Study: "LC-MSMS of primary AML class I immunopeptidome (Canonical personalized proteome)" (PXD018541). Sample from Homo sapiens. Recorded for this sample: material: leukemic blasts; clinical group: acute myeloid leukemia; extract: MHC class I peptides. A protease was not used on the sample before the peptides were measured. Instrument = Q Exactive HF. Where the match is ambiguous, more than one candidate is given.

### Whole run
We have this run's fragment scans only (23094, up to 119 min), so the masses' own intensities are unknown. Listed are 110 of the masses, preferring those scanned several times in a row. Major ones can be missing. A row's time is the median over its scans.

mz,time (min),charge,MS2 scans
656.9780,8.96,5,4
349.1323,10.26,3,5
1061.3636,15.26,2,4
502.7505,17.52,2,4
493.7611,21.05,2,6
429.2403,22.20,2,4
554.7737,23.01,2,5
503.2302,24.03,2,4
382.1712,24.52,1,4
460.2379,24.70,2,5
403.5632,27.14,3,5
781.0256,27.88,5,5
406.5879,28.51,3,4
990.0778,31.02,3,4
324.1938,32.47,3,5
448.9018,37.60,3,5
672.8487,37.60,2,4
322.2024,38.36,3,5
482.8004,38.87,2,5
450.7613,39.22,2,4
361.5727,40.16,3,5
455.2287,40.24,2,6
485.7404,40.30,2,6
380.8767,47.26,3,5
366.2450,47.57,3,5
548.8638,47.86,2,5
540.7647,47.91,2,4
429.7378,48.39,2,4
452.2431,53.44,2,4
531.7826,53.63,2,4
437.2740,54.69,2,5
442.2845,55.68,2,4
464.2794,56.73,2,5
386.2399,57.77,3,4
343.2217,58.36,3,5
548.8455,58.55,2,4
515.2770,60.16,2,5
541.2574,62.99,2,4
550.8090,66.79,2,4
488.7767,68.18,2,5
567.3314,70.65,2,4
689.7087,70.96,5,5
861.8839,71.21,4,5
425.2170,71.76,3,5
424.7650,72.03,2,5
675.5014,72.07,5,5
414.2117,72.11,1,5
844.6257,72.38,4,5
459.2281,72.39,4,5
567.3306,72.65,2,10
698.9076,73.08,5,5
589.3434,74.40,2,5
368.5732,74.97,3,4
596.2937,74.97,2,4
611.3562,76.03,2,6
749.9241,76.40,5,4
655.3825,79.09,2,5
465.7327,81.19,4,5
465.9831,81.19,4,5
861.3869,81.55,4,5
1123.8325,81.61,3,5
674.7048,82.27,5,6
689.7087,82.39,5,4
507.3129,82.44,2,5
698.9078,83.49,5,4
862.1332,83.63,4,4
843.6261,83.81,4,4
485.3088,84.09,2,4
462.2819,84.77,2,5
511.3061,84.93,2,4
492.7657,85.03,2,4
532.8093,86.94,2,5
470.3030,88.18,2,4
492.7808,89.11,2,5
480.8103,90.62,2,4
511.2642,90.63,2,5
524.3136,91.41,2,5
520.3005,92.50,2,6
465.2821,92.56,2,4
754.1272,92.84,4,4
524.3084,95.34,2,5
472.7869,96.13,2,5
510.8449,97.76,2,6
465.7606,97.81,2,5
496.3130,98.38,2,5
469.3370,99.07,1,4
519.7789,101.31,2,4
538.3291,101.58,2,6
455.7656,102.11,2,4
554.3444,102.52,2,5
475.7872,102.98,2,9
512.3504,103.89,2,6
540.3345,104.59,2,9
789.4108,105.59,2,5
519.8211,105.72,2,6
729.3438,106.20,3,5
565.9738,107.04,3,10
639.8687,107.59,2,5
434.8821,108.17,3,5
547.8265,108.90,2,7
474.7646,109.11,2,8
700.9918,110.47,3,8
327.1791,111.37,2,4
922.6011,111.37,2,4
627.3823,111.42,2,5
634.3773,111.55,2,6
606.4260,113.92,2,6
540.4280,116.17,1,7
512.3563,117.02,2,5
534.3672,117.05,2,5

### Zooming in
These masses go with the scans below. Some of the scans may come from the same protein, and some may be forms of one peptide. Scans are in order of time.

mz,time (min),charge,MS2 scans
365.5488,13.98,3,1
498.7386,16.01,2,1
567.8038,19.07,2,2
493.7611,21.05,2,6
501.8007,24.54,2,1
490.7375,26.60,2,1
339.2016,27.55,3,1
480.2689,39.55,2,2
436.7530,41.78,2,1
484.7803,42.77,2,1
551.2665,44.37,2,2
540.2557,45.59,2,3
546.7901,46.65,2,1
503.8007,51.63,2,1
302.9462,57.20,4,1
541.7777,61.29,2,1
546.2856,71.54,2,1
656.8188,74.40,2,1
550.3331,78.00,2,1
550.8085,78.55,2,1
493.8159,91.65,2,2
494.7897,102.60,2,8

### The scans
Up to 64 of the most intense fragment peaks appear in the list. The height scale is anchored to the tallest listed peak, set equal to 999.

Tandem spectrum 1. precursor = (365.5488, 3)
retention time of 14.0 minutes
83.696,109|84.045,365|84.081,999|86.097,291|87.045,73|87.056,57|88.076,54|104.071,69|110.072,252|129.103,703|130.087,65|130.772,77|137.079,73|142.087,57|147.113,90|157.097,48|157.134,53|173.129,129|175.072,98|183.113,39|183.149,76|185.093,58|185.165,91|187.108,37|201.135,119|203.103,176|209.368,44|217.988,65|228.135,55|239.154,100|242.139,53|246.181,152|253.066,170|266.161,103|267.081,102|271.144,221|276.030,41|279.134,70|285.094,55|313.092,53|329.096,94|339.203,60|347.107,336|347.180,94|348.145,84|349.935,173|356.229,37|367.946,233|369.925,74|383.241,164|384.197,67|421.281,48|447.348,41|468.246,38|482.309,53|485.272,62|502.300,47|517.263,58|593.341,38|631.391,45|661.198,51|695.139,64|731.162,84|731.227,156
Likeliest peptide: KVQEQVHKV
Reliability: 0.90
Peak annotations:
246.181: y2
383.241: y3
482.309: y4
356.229: b3
485.272: b4
593.341: y5-17
339.203: b3-17
468.246: b4-17
84.045: Imm-E-18
84.081: Imm-K-17
110.072: Imm-H

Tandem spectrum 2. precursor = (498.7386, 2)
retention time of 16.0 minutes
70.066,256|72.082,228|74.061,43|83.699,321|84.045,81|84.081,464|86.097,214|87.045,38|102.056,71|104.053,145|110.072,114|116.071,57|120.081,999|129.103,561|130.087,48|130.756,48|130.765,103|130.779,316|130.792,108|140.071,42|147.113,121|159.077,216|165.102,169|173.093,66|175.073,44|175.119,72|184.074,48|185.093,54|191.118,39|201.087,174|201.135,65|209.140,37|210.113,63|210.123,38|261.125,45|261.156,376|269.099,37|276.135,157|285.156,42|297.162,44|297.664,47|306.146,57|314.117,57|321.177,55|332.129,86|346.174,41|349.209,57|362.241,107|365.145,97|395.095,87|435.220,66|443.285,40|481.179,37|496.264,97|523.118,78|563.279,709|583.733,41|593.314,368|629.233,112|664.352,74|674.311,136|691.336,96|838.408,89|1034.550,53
Likeliest peptide: SAFQGANSSK
Reliability: 0.99
Peak annotations:
147.113: y1
321.177: y3
435.220: y4
563.279: y6
691.336: y7
346.174: y7^2
838.408: y8
159.077: b2
306.146: b3
129.103: y1-18
130.087: y1-17
674.311: y7-17
84.045: Imm-Q-17
84.081: Imm-K-17
120.081: Imm-F

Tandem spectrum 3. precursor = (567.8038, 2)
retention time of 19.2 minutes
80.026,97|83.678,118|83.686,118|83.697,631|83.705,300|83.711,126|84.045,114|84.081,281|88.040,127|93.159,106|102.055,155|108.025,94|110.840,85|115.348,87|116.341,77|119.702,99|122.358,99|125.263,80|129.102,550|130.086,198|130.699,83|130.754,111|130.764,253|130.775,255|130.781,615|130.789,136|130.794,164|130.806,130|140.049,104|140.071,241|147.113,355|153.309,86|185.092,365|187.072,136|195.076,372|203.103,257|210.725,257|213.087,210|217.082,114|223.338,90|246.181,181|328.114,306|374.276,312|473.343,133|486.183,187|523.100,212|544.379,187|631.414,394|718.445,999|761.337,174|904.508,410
Likeliest peptide: ETDASSAVKVK
Reliability: 0.99
Peak annotations:
147.113: y1
246.181: y2
374.276: y3
473.343: y4
544.379: y5
631.414: y6
718.445: y7
904.508: y9
761.337: b8
129.102: y1-18
130.086: y1-17
213.087: b2-18
328.114: b3-18
486.183: b5-18
102.055: a1
203.103: a2
84.045: Imm-E-18
84.081: Imm-K-17
88.040: Imm-D

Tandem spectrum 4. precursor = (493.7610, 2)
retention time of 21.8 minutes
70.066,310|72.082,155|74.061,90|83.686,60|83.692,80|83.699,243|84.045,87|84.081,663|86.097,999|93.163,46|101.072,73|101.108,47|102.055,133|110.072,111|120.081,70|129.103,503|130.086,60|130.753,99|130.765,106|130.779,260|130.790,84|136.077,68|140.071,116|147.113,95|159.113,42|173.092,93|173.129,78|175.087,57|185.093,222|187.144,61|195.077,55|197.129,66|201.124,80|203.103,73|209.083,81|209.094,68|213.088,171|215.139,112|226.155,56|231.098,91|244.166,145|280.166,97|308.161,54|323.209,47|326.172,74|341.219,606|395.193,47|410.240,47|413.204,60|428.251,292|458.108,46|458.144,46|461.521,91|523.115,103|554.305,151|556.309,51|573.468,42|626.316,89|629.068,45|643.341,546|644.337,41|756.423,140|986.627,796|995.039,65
Likeliest peptide: ETLSQSPPK
Reliability: 0.99
Peak annotations:
147.113: y1
244.166: y2
341.219: y3
428.251: y4
556.309: y5
643.341: y6
756.423: y7
231.098: b2
129.103: y1-18
130.086: y1-17
226.155: y2-18
323.209: y3-18
410.240: y4-18
626.316: y6-17
213.088: b2-18
326.172: b3-18
413.204: b4-18
102.055: a1
203.103: a2
173.129: internal-LS-28
185.093: internal-SP
187.144: internal-TL-28
197.129: internal-TL-18
201.124: internal-LS
215.139: internal-TL
70.066: Imm-P
74.061: Imm-T
84.045: Imm-E-18
84.081: Imm-K-17
86.097: Imm-L/I
101.072: Imm-Q
101.108: Imm-K

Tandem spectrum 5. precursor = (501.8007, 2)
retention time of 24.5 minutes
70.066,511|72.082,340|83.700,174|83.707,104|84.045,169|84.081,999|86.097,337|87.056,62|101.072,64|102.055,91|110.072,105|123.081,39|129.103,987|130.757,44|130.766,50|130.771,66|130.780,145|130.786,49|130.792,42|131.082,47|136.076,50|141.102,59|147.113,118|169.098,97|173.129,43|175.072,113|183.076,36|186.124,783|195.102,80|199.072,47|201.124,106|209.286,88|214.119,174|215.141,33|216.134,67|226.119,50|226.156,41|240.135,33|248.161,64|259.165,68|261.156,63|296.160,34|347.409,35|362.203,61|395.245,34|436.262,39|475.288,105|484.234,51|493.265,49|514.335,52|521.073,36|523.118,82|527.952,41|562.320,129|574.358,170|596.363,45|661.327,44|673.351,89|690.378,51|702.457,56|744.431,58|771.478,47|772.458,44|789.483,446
Likeliest peptide: NVSKVLTNK
Reliability: 0.99
Peak annotations:
147.113: y1
261.156: y2
362.203: y3
475.288: y4
574.358: y5
702.457: y6
789.483: y7
395.245: y7^2
214.119: b2
129.103: y1-18
771.478: y7-18
772.458: y7-17
436.262: y8-17^2
87.056: a1
186.124: a2
72.082: Imm-V
84.081: Imm-K-17
86.097: Imm-L/I

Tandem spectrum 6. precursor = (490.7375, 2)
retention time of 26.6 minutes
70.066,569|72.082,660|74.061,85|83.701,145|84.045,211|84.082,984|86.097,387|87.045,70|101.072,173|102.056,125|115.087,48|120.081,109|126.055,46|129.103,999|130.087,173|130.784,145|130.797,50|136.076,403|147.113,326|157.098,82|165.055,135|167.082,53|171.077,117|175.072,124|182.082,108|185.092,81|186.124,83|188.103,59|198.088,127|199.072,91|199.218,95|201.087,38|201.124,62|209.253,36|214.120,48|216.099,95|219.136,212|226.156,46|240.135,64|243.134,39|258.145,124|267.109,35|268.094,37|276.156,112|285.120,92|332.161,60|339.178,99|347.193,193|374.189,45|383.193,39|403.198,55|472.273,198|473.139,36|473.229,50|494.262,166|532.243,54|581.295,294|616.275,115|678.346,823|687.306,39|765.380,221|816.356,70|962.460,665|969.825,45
Likeliest peptide: QSSPSFAEK
Reliability: 0.99
Peak annotations:
147.113: y1
276.156: y2
347.193: y3
494.262: y4
581.295: y5
678.346: y6
765.380: y7
383.193: y7^2
216.099: b2
129.103: y1-18
130.087: y1-17
258.145: y2-18
374.189: y7-18^2
198.088: b2-18
199.072: b2-17
285.120: b3-18
616.275: b6-18
687.306: b7-18
816.356: b8-18
101.072: a1
188.103: a2
332.161: internal-PSF
403.198: internal-PSFA
532.243: internal-PSFAE
70.066: Imm-P
84.045: Imm-E-18
84.082: Imm-K-17
102.056: Imm-E
120.081: Imm-F

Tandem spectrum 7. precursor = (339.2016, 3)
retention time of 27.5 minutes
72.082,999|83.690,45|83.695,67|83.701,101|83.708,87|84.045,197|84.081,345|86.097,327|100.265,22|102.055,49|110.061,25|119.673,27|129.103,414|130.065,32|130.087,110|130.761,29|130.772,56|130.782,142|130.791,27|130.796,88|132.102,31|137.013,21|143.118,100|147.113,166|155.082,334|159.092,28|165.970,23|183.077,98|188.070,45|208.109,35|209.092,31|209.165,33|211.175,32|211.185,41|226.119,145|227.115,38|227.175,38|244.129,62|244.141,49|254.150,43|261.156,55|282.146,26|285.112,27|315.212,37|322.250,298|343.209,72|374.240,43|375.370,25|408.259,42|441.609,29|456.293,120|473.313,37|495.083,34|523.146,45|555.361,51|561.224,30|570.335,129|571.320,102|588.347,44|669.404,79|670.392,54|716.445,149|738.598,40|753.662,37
Likeliest peptide: EAVSRVLNK
Reliability: 0.99
Peak annotations:
147.113: y1
261.156: y2
374.240: y3
473.313: y4
315.212: y5^2
716.445: y6
408.259: y7^2
129.103: y1-18
130.087: y1-17
244.129: y2-17
183.077: b2-18
282.146: b3-18
102.055: a1
343.209: internal-VSR
456.293: internal-SRVL
72.082: Imm-V
84.045: Imm-E-18
84.081: Imm-K-17
86.097: Imm-L/I

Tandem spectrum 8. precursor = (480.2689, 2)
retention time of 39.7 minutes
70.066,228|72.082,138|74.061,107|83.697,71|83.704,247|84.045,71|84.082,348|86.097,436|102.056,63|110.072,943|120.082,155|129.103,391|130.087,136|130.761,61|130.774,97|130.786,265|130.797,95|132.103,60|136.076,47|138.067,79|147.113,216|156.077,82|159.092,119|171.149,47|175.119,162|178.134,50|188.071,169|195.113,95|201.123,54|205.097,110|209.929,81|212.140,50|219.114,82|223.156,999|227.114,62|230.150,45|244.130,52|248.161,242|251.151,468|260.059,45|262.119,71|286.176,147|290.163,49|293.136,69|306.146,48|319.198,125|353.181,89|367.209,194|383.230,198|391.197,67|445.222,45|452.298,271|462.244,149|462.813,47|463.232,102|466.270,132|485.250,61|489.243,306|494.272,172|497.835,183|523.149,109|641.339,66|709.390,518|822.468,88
Likeliest peptide: HISGVFATK
Reliability: 0.99
Peak annotations:
147.113: y1
248.161: y2
319.198: y3
466.270: y4
709.390: y7
822.468: y8
251.151: b2
494.272: b5
641.339: b6
129.103: y1-18
130.087: y1-17
230.150: y2-18
223.156: a2
201.123: internal-IS
219.114: internal-FA
244.130: internal-SGV
391.197: internal-SGVF
72.082: Imm-V
74.061: Imm-T
84.082: Imm-K-17
86.097: Imm-L/I
110.072: Imm-H
120.082: Imm-F

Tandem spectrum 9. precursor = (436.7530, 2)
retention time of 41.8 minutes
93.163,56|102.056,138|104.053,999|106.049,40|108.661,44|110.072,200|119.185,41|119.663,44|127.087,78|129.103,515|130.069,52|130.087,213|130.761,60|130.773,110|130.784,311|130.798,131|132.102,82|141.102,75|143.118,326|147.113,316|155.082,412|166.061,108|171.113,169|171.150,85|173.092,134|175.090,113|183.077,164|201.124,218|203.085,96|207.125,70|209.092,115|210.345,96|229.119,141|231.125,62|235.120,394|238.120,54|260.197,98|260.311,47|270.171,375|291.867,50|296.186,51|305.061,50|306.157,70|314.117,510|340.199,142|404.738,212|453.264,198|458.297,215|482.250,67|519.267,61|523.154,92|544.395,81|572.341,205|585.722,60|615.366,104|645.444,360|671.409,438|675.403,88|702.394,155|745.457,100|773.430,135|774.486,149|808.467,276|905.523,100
Likeliest peptide: VASFKHAL
Reliability: 0.75
Peak annotations:
132.102: y1
340.199: y3
615.366: y5
702.394: y6
773.430: y7
171.113: b2
143.118: a2
110.072: Imm-H

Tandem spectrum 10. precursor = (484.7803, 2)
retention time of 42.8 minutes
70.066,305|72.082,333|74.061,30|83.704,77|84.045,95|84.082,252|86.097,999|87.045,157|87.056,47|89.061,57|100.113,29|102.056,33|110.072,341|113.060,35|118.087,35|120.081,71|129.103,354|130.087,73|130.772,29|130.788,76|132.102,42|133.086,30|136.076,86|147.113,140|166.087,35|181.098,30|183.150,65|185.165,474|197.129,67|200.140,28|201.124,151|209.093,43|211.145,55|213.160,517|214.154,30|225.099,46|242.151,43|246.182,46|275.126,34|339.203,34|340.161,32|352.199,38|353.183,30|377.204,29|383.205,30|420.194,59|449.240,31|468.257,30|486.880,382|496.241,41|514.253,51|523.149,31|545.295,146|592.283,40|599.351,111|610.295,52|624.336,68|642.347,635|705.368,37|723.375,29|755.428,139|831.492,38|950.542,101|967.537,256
Likeliest peptide: HSNIASLVK
Reliability: 0.99
Peak annotations:
147.113: y1
246.182: y2
831.492: y8
225.099: b2
610.295: b6
723.375: b7
129.103: y1-18
130.087: y1-17
592.283: b6-18
705.368: b7-18
72.082: Imm-V
84.082: Imm-K-17
86.097: Imm-L/I
87.056: Imm-N
110.072: Imm-H
Further peaks fit a co-eluting peptide: IVIPPATEK (2+), giving b2 213.160, y3 377.204, y5 545.295, y6 642.347, y7 755.428

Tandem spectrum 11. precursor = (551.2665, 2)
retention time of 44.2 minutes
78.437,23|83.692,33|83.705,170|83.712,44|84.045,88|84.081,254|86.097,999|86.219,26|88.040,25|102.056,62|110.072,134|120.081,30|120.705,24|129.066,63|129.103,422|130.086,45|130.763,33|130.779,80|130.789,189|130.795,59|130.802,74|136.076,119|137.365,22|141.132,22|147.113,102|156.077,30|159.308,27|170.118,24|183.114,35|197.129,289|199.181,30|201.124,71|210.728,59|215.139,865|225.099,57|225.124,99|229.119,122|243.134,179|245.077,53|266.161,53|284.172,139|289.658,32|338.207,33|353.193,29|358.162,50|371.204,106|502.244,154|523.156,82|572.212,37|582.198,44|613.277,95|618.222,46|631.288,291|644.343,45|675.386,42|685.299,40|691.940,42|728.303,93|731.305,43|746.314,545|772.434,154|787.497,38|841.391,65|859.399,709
Likeliest peptide: EILDEMSHK
Reliability: 0.99
Peak annotations:
147.113: y1
284.172: y2
371.204: y3
502.244: y4
631.288: y5
746.314: y6
859.399: y7
243.134: b2
129.103: y1-18
130.086: y1-17
266.161: y2-18
353.193: y3-18
613.277: y5-18
728.303: y6-18
841.391: y7-18
225.124: b2-18
338.207: b3-18
102.056: a1
215.139: a2
201.124: internal-LD-28
225.099: internal-SH
229.119: internal-LD
245.077: internal-DE
358.162: internal-LDE
84.045: Imm-E-18
84.081: Imm-K-17
86.097: Imm-L/I
88.040: Imm-D
110.072: Imm-H

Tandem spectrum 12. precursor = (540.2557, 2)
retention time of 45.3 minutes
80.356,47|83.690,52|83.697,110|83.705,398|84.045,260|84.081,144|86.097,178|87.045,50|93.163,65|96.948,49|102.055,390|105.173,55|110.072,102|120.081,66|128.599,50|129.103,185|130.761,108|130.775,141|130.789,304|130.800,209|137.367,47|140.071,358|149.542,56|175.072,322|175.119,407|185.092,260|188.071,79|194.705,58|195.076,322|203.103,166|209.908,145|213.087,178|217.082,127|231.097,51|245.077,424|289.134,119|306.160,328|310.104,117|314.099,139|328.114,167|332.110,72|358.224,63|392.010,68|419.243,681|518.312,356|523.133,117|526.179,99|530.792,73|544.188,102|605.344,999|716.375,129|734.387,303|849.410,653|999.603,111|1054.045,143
Likeliest peptide: ETDESVLMR
Reliability: 0.99
Peak annotations:
175.119: y1
306.160: y2
419.243: y3
518.312: y4
605.344: y5
734.387: y6
849.410: y7
231.097: b2
289.134: y2-17
716.375: y6-18
213.087: b2-18
328.114: b3-18
544.188: b5-18
102.055: a1
203.103: a2
217.082: internal-TD
245.077: internal-DE
314.099: internal-DES-18
332.110: internal-DES
84.045: Imm-E-18
86.097: Imm-L/I

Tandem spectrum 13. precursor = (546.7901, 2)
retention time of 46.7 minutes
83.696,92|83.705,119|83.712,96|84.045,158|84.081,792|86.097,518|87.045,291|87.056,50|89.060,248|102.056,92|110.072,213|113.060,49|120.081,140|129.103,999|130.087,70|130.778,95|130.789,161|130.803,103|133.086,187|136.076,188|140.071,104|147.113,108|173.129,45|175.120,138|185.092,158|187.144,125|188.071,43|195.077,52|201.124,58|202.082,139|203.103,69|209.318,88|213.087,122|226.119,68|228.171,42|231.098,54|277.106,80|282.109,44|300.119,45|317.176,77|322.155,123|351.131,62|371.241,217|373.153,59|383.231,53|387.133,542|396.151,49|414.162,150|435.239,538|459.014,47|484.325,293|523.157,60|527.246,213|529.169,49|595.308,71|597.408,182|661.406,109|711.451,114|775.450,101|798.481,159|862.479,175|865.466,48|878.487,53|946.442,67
Likeliest peptide: ETSNLIIM(ox)R
Reliability: 0.99
Peak annotations:
175.120: y1
322.155: y2
435.239: y3
661.406: y5
775.450: y6
862.479: y7
231.098: b2
371.241: y3-64
484.325: y4-64
597.408: y5-64
711.451: y6-64
798.481: y7-64
213.087: b2-18
300.119: b3-18
414.162: b4-18
527.246: b5-18
102.056: a1
203.103: a2
84.045: Imm-E-18
86.097: Imm-L/I
87.056: Imm-N

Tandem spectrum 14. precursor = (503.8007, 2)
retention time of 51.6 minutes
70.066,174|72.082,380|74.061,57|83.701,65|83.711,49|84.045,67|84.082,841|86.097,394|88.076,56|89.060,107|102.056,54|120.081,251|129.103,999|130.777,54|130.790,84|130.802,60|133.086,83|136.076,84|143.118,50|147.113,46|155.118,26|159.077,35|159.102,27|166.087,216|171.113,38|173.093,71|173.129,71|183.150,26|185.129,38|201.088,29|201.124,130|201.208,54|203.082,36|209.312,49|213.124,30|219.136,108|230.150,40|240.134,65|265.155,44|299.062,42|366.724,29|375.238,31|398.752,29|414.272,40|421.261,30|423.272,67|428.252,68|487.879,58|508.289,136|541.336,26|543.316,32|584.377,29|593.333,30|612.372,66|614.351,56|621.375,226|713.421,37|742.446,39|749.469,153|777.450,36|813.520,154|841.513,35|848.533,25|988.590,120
Likeliest peptide: KTALKEAVF
Reliability: 0.95
Peak annotations:
166.087: y1
265.155: y2
593.333: y5
777.450: y7
230.150: b2
414.272: b4
742.446: b7
841.513: b8
421.261: b8^2
213.124: b2-17
813.520: a8
428.252: internal-KEAV
72.082: Imm-V
74.061: Imm-T
84.045: Imm-E-18
84.082: Imm-K-17
86.097: Imm-L/I
102.056: Imm-E
120.081: Imm-F

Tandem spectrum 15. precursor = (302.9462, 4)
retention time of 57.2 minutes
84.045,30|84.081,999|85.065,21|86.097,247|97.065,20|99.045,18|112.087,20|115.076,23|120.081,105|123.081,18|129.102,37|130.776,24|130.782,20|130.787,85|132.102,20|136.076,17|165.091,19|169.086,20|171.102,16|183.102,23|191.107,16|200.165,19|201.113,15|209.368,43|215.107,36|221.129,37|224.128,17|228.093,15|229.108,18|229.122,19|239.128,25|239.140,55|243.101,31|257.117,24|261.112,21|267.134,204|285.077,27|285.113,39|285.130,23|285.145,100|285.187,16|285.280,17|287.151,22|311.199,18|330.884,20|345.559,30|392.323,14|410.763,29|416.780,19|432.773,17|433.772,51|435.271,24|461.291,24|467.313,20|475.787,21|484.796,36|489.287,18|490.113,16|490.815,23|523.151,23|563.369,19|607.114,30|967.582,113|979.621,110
Likeliest peptide: KTFRIKRFL
Reliability: 0.99
Peak annotations:
132.102: y1
435.271: y3
563.369: y4
416.780: y6^2
979.621: y7
84.081: Imm-K-17
86.097: Imm-L/I
112.087: Imm-R-17
120.081: Imm-F

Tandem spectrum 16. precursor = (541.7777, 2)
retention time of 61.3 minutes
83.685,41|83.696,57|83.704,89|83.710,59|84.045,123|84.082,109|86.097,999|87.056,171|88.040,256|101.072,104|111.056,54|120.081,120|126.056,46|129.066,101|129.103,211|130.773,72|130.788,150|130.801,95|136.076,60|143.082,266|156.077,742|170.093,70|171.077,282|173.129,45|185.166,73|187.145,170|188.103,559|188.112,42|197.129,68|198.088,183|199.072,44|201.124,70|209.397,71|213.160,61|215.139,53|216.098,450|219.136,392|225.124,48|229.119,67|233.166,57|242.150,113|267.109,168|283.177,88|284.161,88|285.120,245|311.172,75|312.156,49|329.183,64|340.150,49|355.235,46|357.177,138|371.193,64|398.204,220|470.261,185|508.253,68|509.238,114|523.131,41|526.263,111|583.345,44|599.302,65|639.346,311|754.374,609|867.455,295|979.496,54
Likeliest peptide: NTLDLQLEH
Reliability: 0.99
Peak annotations:
156.077: y1
285.120: y2
398.204: y3
526.263: y4
639.346: y5
754.374: y6
867.455: y7
216.098: b2
329.183: b3
267.109: y2-18
508.253: y4-18
509.238: y4-17
198.088: b2-18
199.072: b2-17
311.172: b3-18
312.156: b3-17
87.056: a1
188.103: a2
187.145: internal-TL-28
197.129: internal-TL-18
201.124: internal-LD-28
215.139: internal-TL
229.119: internal-LD
242.150: internal-LQ
355.235: internal-LQL
357.177: internal-DLQ
371.193: internal-QLE
470.261: internal-LDLQ
84.045: Imm-E-18
86.097: Imm-L/I
88.040: Imm-D
101.072: Imm-Q

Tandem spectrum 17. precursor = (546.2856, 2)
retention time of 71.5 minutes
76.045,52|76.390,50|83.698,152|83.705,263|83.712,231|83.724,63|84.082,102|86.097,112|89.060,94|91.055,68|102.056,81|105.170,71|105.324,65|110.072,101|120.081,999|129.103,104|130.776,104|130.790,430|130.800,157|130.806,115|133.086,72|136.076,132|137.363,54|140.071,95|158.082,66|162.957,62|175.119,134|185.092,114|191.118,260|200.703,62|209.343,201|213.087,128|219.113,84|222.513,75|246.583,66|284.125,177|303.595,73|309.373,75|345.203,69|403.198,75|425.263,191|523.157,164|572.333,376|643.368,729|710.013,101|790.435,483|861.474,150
Likeliest peptide: ETAFAFHLR
Reliability: 0.99
Peak annotations:
175.119: y1
425.263: y3
572.333: y4
643.368: y5
790.435: y6
861.474: y7
213.087: b2-18
284.125: b3-18
102.056: a1
191.118: internal-AF-28
219.113: internal-AF
86.097: Imm-L/I
110.072: Imm-H
120.081: Imm-F

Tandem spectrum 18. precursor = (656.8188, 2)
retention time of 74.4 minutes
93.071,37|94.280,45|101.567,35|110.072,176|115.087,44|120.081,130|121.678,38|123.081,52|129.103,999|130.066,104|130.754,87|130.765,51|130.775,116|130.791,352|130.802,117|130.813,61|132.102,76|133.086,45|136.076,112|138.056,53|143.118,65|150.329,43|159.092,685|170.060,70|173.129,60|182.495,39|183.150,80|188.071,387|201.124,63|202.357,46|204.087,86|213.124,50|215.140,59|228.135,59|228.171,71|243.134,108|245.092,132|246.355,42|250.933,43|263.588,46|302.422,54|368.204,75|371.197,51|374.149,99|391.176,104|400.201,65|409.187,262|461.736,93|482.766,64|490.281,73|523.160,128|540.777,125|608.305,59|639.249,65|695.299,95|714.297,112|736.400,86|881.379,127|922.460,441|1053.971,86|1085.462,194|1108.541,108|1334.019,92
Likeliest peptide: KVLEEHGEWW
Reliability: 0.99
Peak annotations:
391.176: y2
714.297: y5
1085.462: y8
228.171: b2
736.400: b6
922.460: b8
461.736: b8^2
1108.541: b9
110.072: Imm-H
159.092: Imm-W

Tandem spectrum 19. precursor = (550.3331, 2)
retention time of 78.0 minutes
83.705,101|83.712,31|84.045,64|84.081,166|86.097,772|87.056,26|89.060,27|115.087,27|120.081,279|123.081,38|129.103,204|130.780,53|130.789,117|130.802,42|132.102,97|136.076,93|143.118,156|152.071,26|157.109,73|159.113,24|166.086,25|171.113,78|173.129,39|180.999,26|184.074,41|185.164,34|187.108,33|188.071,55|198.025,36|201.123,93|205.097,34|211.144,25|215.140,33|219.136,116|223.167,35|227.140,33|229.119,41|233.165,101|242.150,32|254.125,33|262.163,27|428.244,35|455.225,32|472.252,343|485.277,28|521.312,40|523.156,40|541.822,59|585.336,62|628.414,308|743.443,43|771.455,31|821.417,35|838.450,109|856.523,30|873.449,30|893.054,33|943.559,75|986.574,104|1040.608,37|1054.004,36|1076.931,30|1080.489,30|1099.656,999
Likeliest peptide: RSIDLNRLI
Reliability: 0.99
Peak annotations:
132.102: y1
628.414: y5
743.443: y6
856.523: y7
943.559: y8
472.252: b4
585.336: b5
428.244: b7^2
455.225: b4-17
838.450: b7-17
541.822: prec-17^2
1099.656: prec
86.097: Imm-L/I
87.056: Imm-N

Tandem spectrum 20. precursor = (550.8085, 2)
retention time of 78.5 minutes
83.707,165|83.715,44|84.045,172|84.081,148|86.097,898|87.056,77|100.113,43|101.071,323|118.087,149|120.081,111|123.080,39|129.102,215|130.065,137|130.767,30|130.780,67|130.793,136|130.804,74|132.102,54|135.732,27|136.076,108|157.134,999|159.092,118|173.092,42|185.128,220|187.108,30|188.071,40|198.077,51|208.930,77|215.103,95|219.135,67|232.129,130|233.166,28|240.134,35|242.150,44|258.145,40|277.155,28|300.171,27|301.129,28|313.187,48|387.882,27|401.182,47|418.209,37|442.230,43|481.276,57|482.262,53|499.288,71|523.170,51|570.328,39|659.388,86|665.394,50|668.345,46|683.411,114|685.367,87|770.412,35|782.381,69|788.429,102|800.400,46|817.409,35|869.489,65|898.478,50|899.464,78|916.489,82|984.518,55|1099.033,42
Likeliest peptide: ALQEKLWNV
Reliability: 0.99
Peak annotations:
118.087: y1
232.129: y2
418.209: y3
659.388: y5
788.429: y6
916.489: y7
185.128: b2
313.187: b3
442.230: b4
570.328: b5
683.411: b6
869.489: b7
215.103: y2-17
401.182: y3-17
898.478: y7-18
899.464: y7-17
277.155: b5-17^2
665.394: b6-18
157.134: a2
240.134: internal-EK-18
242.150: internal-LQ
258.145: internal-EK
300.171: internal-LW
301.129: internal-WN
499.288: internal-LQEK
84.045: Imm-E-18
84.081: Imm-K-17
86.097: Imm-L/I
87.056: Imm-N
101.071: Imm-Q
159.092: Imm-W

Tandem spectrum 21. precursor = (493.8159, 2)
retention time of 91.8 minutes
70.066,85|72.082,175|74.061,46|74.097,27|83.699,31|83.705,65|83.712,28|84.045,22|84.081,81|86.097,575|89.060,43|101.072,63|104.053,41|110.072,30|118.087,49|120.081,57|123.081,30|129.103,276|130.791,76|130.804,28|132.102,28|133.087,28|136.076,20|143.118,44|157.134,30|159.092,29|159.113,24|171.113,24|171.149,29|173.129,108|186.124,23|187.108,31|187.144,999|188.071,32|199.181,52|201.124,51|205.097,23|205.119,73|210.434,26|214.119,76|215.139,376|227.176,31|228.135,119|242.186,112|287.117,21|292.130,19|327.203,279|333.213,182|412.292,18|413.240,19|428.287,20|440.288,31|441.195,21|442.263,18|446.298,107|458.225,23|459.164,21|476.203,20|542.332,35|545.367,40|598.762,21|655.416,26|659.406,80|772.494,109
Likeliest peptide: TLLNVIKSV
Reliability: 0.99
Peak annotations:
118.087: y1
205.119: y2
333.213: y3
446.298: y4
545.367: y5
659.406: y6
772.494: y7
215.139: b2
442.263: b4
187.108: y2-18
428.287: y4-18
74.061: a1
187.144: a2
186.124: internal-NV-28
199.181: internal-LL-28
214.119: internal-NV
227.176: internal-LL
228.135: internal-LN
242.186: internal-IK
327.203: internal-LNV
440.288: internal-LLNV
72.082: Imm-V
84.081: Imm-K-17
86.097: Imm-L/I

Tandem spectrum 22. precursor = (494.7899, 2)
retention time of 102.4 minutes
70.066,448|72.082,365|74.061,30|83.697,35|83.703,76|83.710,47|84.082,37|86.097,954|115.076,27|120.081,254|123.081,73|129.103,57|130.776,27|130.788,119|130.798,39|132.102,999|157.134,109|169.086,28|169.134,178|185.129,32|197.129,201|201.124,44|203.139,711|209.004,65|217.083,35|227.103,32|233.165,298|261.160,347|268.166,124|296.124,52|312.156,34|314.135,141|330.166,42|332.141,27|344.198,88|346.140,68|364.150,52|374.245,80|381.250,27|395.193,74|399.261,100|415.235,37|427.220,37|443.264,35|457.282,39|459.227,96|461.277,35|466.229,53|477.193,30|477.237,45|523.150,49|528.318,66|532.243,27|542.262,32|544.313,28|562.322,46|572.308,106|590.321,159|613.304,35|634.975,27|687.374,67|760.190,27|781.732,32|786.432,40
Likeliest peptide: FLLSEPVAL
Reliability: 0.99
Peak annotations:
132.102: y1
203.139: y2
399.261: y4
261.160: b2
374.245: b3
461.277: b4
590.321: b5
687.374: b6
185.129: y2-18
381.250: y4-18
443.264: b4-18
572.308: b5-18
233.165: a2
562.322: a5
169.134: internal-PV-28
197.129: internal-PV
201.124: internal-LS
217.083: internal-SE
227.103: internal-EP
268.166: internal-PVA
296.124: internal-SEP-18
312.156: internal-LSE-18
314.135: internal-SEP
330.166: internal-LSE
427.220: internal-LSEP
70.066: Imm-P
72.082: Imm-V
86.097: Imm-L/I
120.081: Imm-F

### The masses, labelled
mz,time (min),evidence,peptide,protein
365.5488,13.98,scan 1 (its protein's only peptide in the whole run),KVQEQVHKV,NSD1 (rests on one peptide)
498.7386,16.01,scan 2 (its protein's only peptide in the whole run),SAFQGANSSK,ARHGAP25 (rests on one peptide)
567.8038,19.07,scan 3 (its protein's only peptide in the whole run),ETDASSAVKVK,TARDBP (rests on one peptide)
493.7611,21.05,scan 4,ETLSQSPPK,PCBP2
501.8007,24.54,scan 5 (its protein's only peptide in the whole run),NVSKVLTNK,TSHZ1 (rests on one peptide)
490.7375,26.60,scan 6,QSSPSFAEK,INTS4
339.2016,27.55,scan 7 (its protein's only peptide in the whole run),EAVSRVLNK,ATOX1 (rests on one peptide)
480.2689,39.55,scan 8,HISGVFATK,IFT140
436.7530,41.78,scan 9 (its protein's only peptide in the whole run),VASFKHAL (uncertain),"SMN1, if the peptide is right (rests on one peptide)"
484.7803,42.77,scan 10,HSNIASLVK,GNPAT
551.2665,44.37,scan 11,EILDEMSHK,GNPAT
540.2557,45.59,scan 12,ETDESVLMR,SLBP
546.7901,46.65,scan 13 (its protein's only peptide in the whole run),ETSNLIIM(ox)R,TYK2 (rests on one peptide)
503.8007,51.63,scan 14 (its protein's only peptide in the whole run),KTALKEAVF,CLASP1 (rests on one peptide)
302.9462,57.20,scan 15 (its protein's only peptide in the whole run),KTFRIKRFL,RPL39 (rests on one peptide)
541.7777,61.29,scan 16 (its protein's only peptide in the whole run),NTLDLQLEH,GNPTAB (rests on one peptide)
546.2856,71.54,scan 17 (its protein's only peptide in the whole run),ETAFAFHLR,SLX1A (rests on one peptide)
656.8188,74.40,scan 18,KVLEEHGEWW,LYN
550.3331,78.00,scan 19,RSIDLNRLI,CYFIP1 (or a close relative)
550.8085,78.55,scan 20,ALQEKLWNV,INTS4
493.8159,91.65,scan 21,TLLNVIKSV,ITPR1 (or a close relative)
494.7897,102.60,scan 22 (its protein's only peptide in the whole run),FLLSEPVAL,ADGRG1 (rests on one peptide)

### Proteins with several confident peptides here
- Scans 6 and 20: 2 peptides of Integrator complex subunit 4 (INTS4, Q96HW7). These scans cover residues 403-411 and 673-681 of its 963 residues.
- Scans 10 and 11: 2 peptides of Dihydroxyacetone phosphate acyltransferase (GNPAT, O15228). These scans cover residues 105-113 and 442-450 of its 680 residues.